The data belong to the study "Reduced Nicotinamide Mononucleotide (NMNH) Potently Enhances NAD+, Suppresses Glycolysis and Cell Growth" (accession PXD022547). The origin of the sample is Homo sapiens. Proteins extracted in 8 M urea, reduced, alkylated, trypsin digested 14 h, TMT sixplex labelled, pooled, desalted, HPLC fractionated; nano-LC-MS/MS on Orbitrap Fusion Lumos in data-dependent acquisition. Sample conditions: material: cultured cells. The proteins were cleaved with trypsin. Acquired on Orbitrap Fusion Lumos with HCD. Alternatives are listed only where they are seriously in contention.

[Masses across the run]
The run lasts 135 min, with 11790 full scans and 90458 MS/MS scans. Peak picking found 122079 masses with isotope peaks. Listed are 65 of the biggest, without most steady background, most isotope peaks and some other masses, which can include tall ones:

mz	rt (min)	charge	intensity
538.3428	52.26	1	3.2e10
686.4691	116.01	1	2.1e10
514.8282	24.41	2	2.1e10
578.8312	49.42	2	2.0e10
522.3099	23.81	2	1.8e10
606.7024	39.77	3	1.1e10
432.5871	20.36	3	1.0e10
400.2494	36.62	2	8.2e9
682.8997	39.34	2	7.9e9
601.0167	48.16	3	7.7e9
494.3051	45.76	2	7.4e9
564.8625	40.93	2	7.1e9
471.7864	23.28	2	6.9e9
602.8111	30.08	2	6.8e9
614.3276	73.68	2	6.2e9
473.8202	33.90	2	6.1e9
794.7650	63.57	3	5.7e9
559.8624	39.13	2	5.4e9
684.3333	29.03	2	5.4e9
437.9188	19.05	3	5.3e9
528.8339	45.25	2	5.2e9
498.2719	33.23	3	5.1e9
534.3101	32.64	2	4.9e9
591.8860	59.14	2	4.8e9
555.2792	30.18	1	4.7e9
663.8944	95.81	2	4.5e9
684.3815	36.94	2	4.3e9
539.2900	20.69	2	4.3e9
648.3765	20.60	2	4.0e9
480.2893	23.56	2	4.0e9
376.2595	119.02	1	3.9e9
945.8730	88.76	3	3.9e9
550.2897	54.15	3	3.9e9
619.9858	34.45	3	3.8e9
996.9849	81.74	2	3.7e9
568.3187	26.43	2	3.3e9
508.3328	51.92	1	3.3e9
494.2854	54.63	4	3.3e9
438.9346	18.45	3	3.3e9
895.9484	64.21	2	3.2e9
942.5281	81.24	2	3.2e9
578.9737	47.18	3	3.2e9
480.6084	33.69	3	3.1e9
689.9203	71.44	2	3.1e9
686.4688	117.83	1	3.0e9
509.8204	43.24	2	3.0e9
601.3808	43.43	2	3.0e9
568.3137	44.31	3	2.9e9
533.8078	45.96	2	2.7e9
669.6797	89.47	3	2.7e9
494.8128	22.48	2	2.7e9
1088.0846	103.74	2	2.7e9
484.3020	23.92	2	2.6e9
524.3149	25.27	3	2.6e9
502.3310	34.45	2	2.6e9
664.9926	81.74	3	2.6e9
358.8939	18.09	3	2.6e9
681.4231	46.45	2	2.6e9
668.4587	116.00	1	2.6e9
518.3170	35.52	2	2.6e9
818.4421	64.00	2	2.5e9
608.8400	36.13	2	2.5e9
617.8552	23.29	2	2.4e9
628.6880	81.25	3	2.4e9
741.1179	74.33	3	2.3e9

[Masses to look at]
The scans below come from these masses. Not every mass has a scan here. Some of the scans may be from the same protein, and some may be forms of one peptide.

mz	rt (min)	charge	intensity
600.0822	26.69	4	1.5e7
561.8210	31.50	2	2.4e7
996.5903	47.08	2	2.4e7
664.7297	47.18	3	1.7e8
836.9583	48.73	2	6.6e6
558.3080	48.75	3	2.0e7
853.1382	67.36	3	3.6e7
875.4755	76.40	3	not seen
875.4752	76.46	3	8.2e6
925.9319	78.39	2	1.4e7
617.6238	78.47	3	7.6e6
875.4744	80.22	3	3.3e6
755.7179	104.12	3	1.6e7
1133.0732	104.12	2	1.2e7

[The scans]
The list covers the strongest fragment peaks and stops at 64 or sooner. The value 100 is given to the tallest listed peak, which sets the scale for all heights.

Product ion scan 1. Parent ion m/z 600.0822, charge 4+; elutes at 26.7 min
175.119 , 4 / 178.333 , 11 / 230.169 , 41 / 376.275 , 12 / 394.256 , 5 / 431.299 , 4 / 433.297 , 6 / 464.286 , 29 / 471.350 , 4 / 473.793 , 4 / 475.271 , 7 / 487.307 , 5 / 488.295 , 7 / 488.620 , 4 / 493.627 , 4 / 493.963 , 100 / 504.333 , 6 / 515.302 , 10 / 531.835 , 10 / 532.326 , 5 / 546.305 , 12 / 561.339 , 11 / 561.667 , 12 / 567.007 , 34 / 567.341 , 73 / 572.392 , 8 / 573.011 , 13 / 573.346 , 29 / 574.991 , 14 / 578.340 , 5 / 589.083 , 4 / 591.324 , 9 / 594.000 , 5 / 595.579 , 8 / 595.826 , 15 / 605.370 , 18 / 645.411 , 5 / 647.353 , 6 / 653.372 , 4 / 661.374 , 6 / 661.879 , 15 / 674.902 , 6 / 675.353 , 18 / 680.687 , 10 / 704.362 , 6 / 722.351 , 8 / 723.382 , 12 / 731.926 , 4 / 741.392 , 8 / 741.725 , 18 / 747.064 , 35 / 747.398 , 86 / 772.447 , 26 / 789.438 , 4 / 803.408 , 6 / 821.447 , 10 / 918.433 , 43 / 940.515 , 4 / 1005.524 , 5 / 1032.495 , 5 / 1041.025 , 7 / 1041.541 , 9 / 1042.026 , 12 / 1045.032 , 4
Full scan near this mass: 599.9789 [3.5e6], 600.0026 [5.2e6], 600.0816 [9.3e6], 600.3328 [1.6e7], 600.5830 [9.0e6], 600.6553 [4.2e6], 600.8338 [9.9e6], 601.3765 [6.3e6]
Top candidate: [+229.1629]-GTSAEQDNRFSNK[+229.1629]QK[+229.1629], 99%
Assigned peaks:
* 230.169 = cleaved tag
* 376.275 = y1
* 431.299 = y3^2+
* 475.271 = b3
* 487.307 = y2-NH3
* 493.963 = y8^3+
* 504.333 = y2
* 531.835 = y5^2+
* 546.305 = b4
* 574.991 = y10^3+
* 595.579 = prec-H2O^4+
* 595.826 = prec-NH3^4+
* 605.370 = y6^2+
* 647.353 = a5
* 674.902 = y7-NH3^2+
* 675.353 = b5
* 731.926 = y8-NH3^2+
* 789.438 = y9-NH3^2+
* 803.408 = b6
* 918.433 = b7

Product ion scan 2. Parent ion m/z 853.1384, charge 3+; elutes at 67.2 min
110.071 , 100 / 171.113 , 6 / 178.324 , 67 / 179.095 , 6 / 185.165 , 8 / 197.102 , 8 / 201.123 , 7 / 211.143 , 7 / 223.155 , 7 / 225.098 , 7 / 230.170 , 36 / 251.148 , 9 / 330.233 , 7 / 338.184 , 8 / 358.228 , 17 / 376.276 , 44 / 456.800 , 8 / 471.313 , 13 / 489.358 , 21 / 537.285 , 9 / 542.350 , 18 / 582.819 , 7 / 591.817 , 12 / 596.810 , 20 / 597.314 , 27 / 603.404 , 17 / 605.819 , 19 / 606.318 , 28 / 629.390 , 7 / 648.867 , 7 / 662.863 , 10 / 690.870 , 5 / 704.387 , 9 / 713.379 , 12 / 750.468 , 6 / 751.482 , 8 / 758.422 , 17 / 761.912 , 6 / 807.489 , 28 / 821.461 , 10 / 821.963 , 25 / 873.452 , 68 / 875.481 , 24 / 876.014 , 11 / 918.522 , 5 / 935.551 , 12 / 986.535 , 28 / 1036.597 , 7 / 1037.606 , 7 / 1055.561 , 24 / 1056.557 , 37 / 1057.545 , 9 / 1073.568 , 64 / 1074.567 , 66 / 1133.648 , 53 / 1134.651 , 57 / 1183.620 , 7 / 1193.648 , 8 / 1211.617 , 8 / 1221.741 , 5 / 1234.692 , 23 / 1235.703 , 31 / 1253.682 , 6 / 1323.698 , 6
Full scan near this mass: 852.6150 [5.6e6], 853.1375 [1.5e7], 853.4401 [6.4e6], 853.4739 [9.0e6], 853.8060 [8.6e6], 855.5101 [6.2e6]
Top candidate: [+229.1629]-QLASEDISHITPTQGFNIK[+229.1629], 99%
Assigned peaks:
* 110.071 = immonium H
* 197.102 = internal SH-CO
* 201.123 = internal IS
* 223.155 = internal HI-CO
* 225.098 = internal SH
* 230.170 = cleaved tag
* 251.148 = internal HI
* 330.233 = a1
* 338.184 = internal ISH
* 358.228 = b1
* 376.276 = y1
* 471.313 = b2
* 489.358 = y2
* 542.350 = b3
* 596.810 = b9-H2O^2+
* 597.314 = b9-H2O^2+ iso1
* 603.404 = y3
* 605.819 = b9^2+
* 606.318 = b9^2+ iso1
* 629.390 = b4
* 750.468 = y4
* 758.422 = b5
* 807.489 = y5
* 873.452 = b6
* 918.522 = y6-NH3
* 935.551 = y6
* 986.535 = b7
* 1036.597 = y7
* 1037.606 = y7 iso1
* 1055.561 = b8-H2O
* 1073.568 = b8
* 1074.567 = b8 iso1
* 1133.648 = y8
* 1134.651 = y8 iso1
* 1234.692 = y9
* 1235.703 = y9 iso1
* 1323.698 = b10

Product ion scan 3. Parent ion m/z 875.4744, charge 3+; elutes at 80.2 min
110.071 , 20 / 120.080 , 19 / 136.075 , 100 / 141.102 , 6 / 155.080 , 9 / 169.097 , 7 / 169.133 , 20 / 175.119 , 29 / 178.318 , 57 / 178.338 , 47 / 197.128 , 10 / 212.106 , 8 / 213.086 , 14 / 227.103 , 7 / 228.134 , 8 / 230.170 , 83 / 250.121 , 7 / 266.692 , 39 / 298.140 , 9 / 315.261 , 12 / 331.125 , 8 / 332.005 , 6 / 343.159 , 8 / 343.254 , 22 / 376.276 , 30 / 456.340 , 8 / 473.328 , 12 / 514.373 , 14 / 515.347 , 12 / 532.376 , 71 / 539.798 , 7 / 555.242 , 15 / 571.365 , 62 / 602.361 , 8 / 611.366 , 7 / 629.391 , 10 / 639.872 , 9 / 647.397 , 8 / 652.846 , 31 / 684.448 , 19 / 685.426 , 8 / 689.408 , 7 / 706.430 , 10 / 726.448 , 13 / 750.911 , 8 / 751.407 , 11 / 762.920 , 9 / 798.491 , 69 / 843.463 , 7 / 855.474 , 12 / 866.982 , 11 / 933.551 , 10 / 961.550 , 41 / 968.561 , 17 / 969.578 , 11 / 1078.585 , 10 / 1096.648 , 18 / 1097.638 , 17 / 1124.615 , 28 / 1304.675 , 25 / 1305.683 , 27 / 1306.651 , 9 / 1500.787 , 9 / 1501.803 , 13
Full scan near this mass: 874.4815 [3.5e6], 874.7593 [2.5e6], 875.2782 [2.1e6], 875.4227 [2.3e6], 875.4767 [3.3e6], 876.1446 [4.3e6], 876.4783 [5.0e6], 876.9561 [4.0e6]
Top candidate: [+229.1629]-IIDINYYPVPEAC[+57.0215]LSN[+0.9840]K[+229.1629]R, 99%
Assigned peaks:
* 136.075 = immonium Y
* 169.133 = internal PV-CO
* 175.119 = y1
* 197.128 = internal PV
* 227.103 = internal PE
* 228.134 = internal IN
* 230.170 = cleaved tag
* 266.692 = y2^2+
* 298.140 = internal PEA
* 315.261 = a1
* 343.159 = internal DIN
* 343.254 = b1
* 456.340 = b2
* 515.347 = y2-NH3
* 532.376 = y2
* 539.798 = y7^2+
* 571.365 = b3
* 629.391 = y3-H2O
* 647.397 = y3
* 652.846 = y9^2+
* 684.448 = b4
* 750.911 = y11^2+
* 751.407 = y11^2+ iso1
* 798.491 = b5
* 961.550 = b6
* 1078.585 = y7
* 1124.615 = b7
* 1304.675 = y9
* 1305.683 = y9 iso1
* 1500.787 = y11
* 1501.803 = y11 iso1

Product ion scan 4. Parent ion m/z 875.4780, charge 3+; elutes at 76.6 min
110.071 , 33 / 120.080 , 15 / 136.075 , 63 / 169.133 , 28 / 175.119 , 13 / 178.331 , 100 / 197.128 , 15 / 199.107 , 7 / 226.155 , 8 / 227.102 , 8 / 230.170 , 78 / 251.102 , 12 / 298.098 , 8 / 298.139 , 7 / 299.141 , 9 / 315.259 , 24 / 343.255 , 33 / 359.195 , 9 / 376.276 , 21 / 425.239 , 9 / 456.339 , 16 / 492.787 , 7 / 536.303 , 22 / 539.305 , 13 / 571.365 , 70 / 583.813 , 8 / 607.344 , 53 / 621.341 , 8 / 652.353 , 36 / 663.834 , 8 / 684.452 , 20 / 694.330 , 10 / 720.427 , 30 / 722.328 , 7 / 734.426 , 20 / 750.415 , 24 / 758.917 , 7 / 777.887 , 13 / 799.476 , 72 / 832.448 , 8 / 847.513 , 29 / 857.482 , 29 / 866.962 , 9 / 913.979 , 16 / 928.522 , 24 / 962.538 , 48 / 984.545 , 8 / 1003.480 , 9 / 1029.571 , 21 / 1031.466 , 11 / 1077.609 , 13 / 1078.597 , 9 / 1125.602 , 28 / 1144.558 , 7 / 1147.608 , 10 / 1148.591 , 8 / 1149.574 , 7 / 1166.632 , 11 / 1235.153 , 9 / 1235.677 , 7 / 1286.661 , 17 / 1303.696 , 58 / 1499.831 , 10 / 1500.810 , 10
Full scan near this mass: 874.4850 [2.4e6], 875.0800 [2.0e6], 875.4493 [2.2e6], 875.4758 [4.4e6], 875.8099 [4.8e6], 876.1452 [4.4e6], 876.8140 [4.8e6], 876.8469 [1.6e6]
The same precursor as scan 3, but 4 min earlier. A modification may sit on another residue here, which would move the fragments between the two sites. The peaks in common include scan 3's b1, b2, b3, b4 and y1.
Top candidate: [+229.1629]-IIDIN[+0.9840]YYPVPEAC[+57.0215]LSNK[+229.1629]R, 99%
Assigned peaks:
* 136.075 = immonium Y
* 169.133 = internal PV-CO
* 175.119 = y1
* 197.128 = internal PV
* 199.107 = internal PE-CO
* 227.102 = internal PE
* 230.170 = cleaved tag
* 298.139 = internal PEA
* 315.259 = a1
* 343.255 = b1
* 456.339 = b2
* 539.305 = y7^2+
* 571.365 = b3
* 652.353 = y9^2+
* 684.452 = b4
* 750.415 = y11^2+
* 799.476 = b5
* 962.538 = b6
* 1077.609 = y7
* 1125.602 = b7
* 1286.661 = y9-NH3
* 1303.696 = y9
* 1499.831 = y11

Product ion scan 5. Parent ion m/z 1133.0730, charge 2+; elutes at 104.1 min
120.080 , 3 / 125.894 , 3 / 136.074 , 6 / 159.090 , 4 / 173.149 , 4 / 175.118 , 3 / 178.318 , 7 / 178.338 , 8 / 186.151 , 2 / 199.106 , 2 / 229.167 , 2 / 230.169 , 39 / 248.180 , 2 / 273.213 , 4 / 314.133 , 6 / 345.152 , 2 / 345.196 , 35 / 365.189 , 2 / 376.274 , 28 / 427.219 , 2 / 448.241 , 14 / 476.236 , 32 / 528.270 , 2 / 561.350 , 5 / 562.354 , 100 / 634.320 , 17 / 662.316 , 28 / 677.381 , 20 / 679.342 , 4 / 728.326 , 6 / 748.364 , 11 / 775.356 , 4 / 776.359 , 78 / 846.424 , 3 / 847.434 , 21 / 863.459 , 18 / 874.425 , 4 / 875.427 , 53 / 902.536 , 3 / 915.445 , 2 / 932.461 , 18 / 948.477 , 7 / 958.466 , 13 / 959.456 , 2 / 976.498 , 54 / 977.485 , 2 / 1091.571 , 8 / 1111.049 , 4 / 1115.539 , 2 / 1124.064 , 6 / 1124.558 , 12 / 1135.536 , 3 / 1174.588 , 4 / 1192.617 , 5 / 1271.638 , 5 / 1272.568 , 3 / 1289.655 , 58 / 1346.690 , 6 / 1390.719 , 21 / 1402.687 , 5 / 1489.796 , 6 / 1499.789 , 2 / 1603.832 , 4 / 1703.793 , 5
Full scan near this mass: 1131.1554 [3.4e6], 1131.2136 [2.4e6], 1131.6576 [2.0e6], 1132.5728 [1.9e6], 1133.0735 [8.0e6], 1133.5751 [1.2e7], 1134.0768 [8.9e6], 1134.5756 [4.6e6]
Top candidate: [+229.1629]-DMWNVTPTDLWDWK[+229.1629], 99%
Assigned peaks:
* 159.090 = immonium W
* 199.106 = internal TP
* 230.169 = cleaved tag
* 314.133 = internal PTD
* 345.196 = b1
* 376.274 = y1
* 427.219 = internal PTDL
* 448.241 = a2
* 476.236 = b2
* 562.354 = y2
* 634.320 = a3
* 662.316 = b3
* 677.381 = y3
* 728.326 = internal PTDLWD
* 748.364 = a4
* 776.359 = b4
* 847.434 = a5
* 863.459 = y4
* 875.427 = b5
* 958.466 = b6-H2O
* 959.456 = b6-NH3
* 1091.571 = y6
* 1124.064 = prec-H2O^2+
* 1124.558 = prec-NH3^2+
* 1192.617 = y7
* 1272.568 = b9-NH3
* 1390.719 = y9
* 1402.687 = b10
* 1489.796 = y10
* 1603.832 = y11
* 1703.793 = b12

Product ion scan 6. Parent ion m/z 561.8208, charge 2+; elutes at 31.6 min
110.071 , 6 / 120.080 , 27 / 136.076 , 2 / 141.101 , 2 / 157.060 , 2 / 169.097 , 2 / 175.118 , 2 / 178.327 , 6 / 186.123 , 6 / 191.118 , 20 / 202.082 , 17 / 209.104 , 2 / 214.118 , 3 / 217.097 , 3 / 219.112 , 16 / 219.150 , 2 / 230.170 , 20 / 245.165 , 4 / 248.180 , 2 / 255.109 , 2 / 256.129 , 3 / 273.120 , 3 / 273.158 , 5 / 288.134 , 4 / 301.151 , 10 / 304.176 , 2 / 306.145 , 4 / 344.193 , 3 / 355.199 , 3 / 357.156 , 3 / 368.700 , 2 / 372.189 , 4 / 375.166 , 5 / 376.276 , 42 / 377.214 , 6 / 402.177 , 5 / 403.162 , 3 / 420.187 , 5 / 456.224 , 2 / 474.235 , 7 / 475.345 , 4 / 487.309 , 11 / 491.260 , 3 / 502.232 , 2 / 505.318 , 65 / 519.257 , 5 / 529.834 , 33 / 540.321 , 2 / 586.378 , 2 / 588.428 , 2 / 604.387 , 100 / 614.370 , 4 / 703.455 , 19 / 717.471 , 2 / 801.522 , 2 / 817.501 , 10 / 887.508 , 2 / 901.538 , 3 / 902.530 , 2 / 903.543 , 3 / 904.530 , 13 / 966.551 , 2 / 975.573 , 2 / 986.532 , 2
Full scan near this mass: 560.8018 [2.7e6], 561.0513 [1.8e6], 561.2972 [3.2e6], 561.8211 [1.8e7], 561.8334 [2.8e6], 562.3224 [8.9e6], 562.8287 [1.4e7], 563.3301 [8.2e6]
Top candidate: FASNVVEK[+229.1629], 99%
Assigned peaks:
* 120.080 = immonium F
* 186.123 = internal NV-CO
* 191.118 = a2
* 202.082 = internal SN
* 214.118 = internal NV
* 219.112 = b2
* 230.170 = cleaved tag
* 255.109 = internal ASN-H2O
* 273.120 = internal ASN
* 288.134 = b3-H2O
* 301.151 = internal SNV
* 306.145 = b3
* 372.189 = internal ASNV
* 376.276 = y1
* 402.177 = b4-H2O
* 403.162 = b4-NH3
* 420.187 = b4
* 487.309 = y2-H2O
* 491.260 = a5
* 502.232 = b5-NH3
* 505.318 = y2
* 519.257 = b5
* 586.378 = y3-H2O
* 604.387 = y3
* 703.455 = y4
* 817.501 = y5
* 887.508 = y6-NH3
* 904.530 = y6
* 975.573 = y7

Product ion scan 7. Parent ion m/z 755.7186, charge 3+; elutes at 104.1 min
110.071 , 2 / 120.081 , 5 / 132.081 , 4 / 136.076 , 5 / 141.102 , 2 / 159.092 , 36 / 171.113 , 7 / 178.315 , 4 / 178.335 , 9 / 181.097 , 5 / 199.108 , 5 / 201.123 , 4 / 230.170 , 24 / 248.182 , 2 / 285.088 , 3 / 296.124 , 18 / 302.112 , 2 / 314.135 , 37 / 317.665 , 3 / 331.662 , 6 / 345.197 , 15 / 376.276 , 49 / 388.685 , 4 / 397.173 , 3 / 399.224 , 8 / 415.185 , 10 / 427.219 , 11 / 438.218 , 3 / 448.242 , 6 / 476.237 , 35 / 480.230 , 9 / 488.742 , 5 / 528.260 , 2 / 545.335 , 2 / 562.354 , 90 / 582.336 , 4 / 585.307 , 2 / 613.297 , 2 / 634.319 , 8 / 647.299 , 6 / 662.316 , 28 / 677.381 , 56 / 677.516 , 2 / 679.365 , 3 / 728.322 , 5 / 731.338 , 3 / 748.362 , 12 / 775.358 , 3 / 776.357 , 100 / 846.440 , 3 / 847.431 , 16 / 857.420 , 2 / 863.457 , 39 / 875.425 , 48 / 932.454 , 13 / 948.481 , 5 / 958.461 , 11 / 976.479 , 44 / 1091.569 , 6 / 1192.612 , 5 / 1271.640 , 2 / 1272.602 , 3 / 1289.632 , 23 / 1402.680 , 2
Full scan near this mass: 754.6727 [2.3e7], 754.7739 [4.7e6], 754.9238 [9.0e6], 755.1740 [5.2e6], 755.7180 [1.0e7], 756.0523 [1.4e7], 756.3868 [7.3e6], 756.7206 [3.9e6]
The same neutral mass as scan 5, in a different charge state and at about the same time. The peaks in common include scan 5's b5, b10, y1, y2, y3, y4, y6 and y7.
Top candidate: [+229.1629]-DMWNVTPTDLWDWK[+229.1629], 99%
Assigned peaks:
* 159.092 = immonium W
* 171.113 = internal TP-CO
* 181.097 = internal TP-H2O
* 199.108 = internal TP
* 201.123 = internal VT
* 230.170 = cleaved tag
* 296.124 = internal PTD-H2O
* 302.112 = internal WD
* 314.135 = internal PTD
* 345.197 = b1
* 376.276 = y1
* 399.224 = internal VTPT
* 415.185 = internal TPTD
* 427.219 = internal PTDL
* 448.242 = a2
* 476.237 = b2
* 545.335 = y2-NH3
* 562.354 = y2
* 613.297 = internal PTDLW
* 634.319 = a3
* 662.316 = b3
* 677.381 = y3
* 728.322 = internal PTDLWD
* 748.362 = a4
* 776.357 = b4
* 846.440 = y4-NH3
* 847.431 = a5
* 857.420 = b5-H2O
* 863.457 = y4
* 875.425 = b5
* 948.481 = a6
* 958.461 = b6-H2O
* 976.479 = b6
* 1091.569 = y6
* 1192.612 = y7
* 1402.680 = b10

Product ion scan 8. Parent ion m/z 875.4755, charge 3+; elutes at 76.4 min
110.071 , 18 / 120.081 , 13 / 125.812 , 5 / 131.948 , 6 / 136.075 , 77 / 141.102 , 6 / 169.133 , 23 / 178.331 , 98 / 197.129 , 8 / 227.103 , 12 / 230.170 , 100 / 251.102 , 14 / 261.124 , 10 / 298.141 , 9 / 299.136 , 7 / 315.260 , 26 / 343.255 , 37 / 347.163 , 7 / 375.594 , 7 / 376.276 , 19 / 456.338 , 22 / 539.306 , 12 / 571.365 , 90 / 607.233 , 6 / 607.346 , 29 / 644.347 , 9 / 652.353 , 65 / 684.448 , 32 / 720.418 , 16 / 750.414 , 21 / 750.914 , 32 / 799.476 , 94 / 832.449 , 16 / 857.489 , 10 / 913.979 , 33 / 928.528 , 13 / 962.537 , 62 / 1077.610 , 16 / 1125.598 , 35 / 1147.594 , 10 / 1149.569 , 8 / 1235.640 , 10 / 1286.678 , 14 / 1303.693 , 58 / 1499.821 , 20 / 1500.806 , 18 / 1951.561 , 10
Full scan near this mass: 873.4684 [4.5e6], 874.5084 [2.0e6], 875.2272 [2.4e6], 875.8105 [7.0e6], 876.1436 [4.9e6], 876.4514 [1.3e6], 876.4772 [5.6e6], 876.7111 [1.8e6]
The same precursor as scan 3, but 4 min earlier. A modification may sit on another residue here, which would move the fragments between the two sites. Recurring here: that scan's b1, b2, b3 and b4.
Top candidate: [+229.1629]-IIDIN[+0.9840]YYPVPEAC[+57.0215]LSNK[+229.1629]R, 99%
Assigned peaks:
* 136.075 = immonium Y
* 169.133 = internal PV-CO
* 197.129 = internal PV
* 227.103 = internal PE
* 230.170 = cleaved tag
* 261.124 = internal YP
* 298.141 = internal PEA
* 315.260 = a1
* 343.255 = b1
* 456.338 = b2
* 539.306 = y7^2+
* 571.365 = b3
* 652.353 = y9^2+
* 684.448 = b4
* 750.414 = y11^2+
* 750.914 = y11^2+ iso1
* 799.476 = b5
* 962.537 = b6
* 1077.610 = y7
* 1125.598 = b7
* 1286.678 = y9-NH3
* 1303.693 = y9
* 1499.821 = y11

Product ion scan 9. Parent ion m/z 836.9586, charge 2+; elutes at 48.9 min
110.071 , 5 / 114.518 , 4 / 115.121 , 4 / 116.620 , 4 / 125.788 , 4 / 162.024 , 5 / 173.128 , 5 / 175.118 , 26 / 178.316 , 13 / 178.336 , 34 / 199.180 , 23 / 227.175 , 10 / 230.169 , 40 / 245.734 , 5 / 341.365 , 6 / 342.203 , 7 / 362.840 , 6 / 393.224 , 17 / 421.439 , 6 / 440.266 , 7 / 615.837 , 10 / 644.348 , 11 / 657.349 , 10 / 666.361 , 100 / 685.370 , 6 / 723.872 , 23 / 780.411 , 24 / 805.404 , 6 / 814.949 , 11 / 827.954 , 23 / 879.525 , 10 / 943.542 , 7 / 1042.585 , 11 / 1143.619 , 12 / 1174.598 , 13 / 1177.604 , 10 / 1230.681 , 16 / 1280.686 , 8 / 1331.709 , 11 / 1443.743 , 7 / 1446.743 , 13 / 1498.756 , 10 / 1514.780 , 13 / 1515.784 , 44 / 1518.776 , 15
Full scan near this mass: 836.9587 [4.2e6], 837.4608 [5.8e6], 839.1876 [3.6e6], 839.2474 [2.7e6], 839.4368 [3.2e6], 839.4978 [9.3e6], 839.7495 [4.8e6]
Top candidate: LLDTSTYK[+229.1629]EAFR, 99%
Assigned peaks:
* 175.118 = y1
* 199.180 = a2
* 227.175 = b2
* 230.169 = cleaved tag
* 342.203 = b3
* 393.224 = y3
* 615.837 = y8^2+
* 657.349 = y9-H2O^2+
* 666.361 = y9^2+
* 723.872 = y10^2+
* 780.411 = y11^2+
* 827.954 = prec-H2O^2+
* 879.525 = y5
* 1042.585 = y6
* 1143.619 = y7
* 1230.681 = y8
* 1280.686 = b9
* 1331.709 = y9
* 1446.743 = y10

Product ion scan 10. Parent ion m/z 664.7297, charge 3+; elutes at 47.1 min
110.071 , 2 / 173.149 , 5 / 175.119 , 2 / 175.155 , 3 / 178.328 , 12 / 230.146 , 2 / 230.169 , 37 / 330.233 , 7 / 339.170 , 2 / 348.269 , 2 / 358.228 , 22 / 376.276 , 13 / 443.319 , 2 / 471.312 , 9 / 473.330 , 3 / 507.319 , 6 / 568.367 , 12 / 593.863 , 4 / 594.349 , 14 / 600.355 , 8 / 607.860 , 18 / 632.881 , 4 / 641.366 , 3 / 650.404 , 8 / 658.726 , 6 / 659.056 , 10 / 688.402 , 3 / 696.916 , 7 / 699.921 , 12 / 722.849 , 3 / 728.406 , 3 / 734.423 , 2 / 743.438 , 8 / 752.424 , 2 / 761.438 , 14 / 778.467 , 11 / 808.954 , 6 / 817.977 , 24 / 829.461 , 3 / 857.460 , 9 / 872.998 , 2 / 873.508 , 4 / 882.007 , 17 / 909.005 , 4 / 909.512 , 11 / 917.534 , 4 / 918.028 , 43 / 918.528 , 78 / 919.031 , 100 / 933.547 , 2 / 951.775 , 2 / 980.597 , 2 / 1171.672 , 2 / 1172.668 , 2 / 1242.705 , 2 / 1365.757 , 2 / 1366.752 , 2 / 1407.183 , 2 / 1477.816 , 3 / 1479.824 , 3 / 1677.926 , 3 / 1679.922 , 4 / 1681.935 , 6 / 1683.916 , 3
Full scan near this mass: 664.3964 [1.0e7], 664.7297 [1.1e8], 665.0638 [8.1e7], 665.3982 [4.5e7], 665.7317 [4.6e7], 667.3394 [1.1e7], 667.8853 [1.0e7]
Top candidate: [+229.1629]-QIEQEK[+229.1629]LASMK[+229.1629], 99%
Assigned peaks:
* 230.169 = cleaved tag
* 330.233 = a1
* 358.228 = b1
* 376.276 = y1
* 443.319 = a2
* 471.312 = b2
* 507.319 = y2
* 568.367 = y6^2+
* 594.349 = y3
* 600.355 = b3
* 607.860 = b6^2+
* 632.881 = y7^2+
* 658.726 = prec-H2O^3+
* 659.056 = prec-NH3^3+
* 688.402 = y8-NH3^2+
* 696.916 = y8^2+
* 699.921 = b8^2+
* 728.406 = b4
* 734.423 = b9-H2O^2+
* 743.438 = b9^2+
* 752.424 = y9-H2O^2+
* 761.438 = y9^2+
* 778.467 = y5
* 808.954 = b10^2+
* 817.977 = y10^2+
* 829.461 = a5
* 857.460 = b5

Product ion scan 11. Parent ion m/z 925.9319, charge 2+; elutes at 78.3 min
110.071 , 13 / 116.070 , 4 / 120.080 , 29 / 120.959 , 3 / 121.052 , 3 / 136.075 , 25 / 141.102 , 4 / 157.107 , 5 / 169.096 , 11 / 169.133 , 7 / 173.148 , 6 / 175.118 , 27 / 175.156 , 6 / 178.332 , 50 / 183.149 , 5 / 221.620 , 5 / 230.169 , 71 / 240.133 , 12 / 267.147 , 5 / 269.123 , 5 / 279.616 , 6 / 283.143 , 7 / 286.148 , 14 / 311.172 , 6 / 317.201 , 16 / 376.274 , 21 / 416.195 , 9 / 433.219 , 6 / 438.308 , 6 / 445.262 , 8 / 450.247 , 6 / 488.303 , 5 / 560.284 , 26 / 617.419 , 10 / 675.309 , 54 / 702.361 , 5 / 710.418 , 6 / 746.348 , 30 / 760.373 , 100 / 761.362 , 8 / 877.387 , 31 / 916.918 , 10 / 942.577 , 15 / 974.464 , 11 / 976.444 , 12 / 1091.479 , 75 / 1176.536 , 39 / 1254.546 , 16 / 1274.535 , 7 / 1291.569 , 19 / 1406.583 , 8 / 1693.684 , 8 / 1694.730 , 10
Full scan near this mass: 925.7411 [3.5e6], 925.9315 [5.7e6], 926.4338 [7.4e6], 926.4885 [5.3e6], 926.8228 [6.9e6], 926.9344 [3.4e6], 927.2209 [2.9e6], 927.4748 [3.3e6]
Top candidate: [+229.1629]-SQDDAMVDYFFQR, 99%
Assigned peaks:
* 120.080 = immonium F
* 136.075 = immonium Y
* 157.107 = y1-H2O
* 175.118 = y1
* 230.169 = cleaved tag
* 286.148 = y2-NH3
* 317.201 = b1
* 433.219 = y3-NH3
* 445.262 = b2
* 450.247 = y3
* 560.284 = b3
* 675.309 = b4
* 746.348 = b5
* 760.373 = y5
* 877.387 = b6
* 916.918 = prec-H2O^2+
* 974.464 = y7
* 976.444 = b7
* 1091.479 = b8
* 1176.536 = y9
* 1254.546 = b9
* 1274.535 = y10-NH3
* 1291.569 = y10
* 1406.583 = y11

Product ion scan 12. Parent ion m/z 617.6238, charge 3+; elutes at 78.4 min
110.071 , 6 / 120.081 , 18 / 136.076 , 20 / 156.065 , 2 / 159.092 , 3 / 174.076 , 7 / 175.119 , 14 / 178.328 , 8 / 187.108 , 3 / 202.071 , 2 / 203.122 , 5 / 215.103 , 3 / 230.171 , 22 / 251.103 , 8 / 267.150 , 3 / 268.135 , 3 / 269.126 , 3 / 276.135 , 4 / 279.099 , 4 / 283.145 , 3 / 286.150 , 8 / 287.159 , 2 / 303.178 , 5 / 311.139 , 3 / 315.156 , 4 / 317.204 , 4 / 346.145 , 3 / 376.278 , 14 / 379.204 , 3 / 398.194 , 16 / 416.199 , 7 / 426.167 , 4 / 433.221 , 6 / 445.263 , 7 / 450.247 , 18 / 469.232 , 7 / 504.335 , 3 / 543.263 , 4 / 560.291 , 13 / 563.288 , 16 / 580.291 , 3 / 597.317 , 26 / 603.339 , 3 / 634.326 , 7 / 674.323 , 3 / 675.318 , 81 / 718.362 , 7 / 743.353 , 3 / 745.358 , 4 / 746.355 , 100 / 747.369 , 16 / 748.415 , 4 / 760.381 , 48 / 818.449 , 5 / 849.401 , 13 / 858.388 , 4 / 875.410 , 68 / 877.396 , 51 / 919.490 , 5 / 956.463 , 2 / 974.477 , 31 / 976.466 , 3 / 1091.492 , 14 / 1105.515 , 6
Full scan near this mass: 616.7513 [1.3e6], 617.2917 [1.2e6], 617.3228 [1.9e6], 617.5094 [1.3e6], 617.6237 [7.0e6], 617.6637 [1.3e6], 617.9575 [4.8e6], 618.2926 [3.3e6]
Same neutral mass as scan 11, in a different charge state and at about the same time. The peaks in common include that scan's b5, b6, b7, b8, y1, y3, y5 and y7.
Top candidate: [+229.1629]-SQDDAMVDYFFQR, 99%
Assigned peaks:
* 120.081 = immonium F
* 136.076 = immonium Y
* 175.119 = y1
* 187.108 = internal VD-CO
* 215.103 = internal VD
* 230.171 = cleaved tag
* 251.103 = internal DY-CO
* 276.135 = internal FQ
* 279.099 = internal DY
* 283.145 = internal YF-CO
* 286.150 = y2-NH3
* 303.178 = y2
* 311.139 = internal YF
* 317.204 = b1
* 346.145 = internal MVD
* 426.167 = internal DYF
* 433.221 = y3-NH3
* 445.263 = b2
* 450.247 = y3
* 543.263 = b3-NH3
* 560.291 = b3
* 580.291 = y4-NH3
* 597.317 = y4
* 675.318 = b4
* 718.362 = a5
* 743.353 = y5-NH3
* 746.355 = b5
* 760.381 = y5
* 849.401 = a6
* 858.388 = y6-NH3
* 875.410 = y6
* 877.396 = b6
* 956.463 = y7-H2O
* 974.477 = y7
* 976.466 = b7
* 1091.492 = b8
* 1105.515 = y8

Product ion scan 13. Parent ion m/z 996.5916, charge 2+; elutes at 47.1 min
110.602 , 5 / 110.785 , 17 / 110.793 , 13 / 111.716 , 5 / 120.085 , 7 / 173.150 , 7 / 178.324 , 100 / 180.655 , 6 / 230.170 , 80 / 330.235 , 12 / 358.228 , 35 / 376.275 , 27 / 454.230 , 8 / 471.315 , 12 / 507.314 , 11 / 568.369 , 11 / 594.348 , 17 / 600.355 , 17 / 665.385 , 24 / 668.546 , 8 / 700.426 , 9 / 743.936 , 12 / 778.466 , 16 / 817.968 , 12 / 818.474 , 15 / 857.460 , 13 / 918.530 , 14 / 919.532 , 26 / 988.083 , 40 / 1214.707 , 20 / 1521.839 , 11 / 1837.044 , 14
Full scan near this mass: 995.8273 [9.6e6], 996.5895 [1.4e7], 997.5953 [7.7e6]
The same neutral mass as scan 10, in a different charge state and at about the same time. The peaks in common include scan 10's b3, b5, y1, y2, y3, y5, y6^2+ and y10^2+.
Top candidate: [+229.1629]-QIEQEK[+229.1629]LASMK[+229.1629], 99%
Assigned peaks:
* 230.170 = cleaved tag
* 330.235 = a1
* 358.228 = b1
* 376.275 = y1
* 471.315 = b2
* 507.314 = y2
* 568.369 = y6^2+
* 594.348 = y3
* 600.355 = b3
* 665.385 = y4
* 778.466 = y5
* 817.968 = y10^2+
* 818.474 = y10^2+ iso1
* 857.460 = b5
* 988.083 = prec-NH3^2+
* 1214.707 = b6

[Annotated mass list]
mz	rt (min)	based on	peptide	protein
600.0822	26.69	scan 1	[+229.1629]-GTSAEQDNRFSNK[+229.1629]QK[+229.1629]	SRRM1
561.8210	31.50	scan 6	FASNVVEK[+229.1629]	PUM1 (or a close relative)
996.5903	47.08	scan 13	[+229.1629]-QIEQEK[+229.1629]LASMK[+229.1629]	SRRM1
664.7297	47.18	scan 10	[+229.1629]-QIEQEK[+229.1629]LASMK[+229.1629]	SRRM1
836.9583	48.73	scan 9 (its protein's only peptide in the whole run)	LLDTSTYK[+229.1629]EAFR	PMVK (rests on one peptide)
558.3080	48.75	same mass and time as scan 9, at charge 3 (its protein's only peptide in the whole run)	LLDTSTYK[+229.1629]EAFR	PMVK (rests on one peptide)
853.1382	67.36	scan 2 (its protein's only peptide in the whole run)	[+229.1629]-QLASEDISHITPTQGFNIK[+229.1629]	ARL3 (rests on one peptide)
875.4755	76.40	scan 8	[+229.1629]-IIDIN[+0.9840]YYPVPEAC[+57.0215]LSNK[+229.1629]R	RRM1
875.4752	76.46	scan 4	[+229.1629]-IIDIN[+0.9840]YYPVPEAC[+57.0215]LSNK[+229.1629]R	RRM1
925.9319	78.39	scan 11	[+229.1629]-SQDDAMVDYFFQR	PUM1
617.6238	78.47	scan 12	[+229.1629]-SQDDAMVDYFFQR	PUM1
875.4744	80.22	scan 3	[+229.1629]-IIDINYYPVPEAC[+57.0215]LSN[+0.9840]K[+229.1629]R	RRM1
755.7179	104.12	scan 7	[+229.1629]-DMWNVTPTDLWDWK[+229.1629]	RRM1
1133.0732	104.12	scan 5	[+229.1629]-DMWNVTPTDLWDWK[+229.1629]	RRM1

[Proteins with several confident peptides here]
- Scans 1, 10 and 13: 2 peptides of Serine/arginine repetitive matrix protein 1 (SRRM1, Q8IYB3). These scans cover residues 8-22 and 135-145 of its 904 residues.
- Scans 3, 4, 5, 7 and 8: 2 peptides of Ribonucleoside-diphosphate reductase large subunit (RRM1, P23921). These scans cover residues 480-497 and 569-582 of its 792 residues.
- Scans 6, 11 and 12: 2 peptides of Pumilio homolog 1 (PUM1, Q14671). These scans cover residues 75-87 and 1077-1084 of its 1186 residues. 1 of the peptides could also come from a close relative.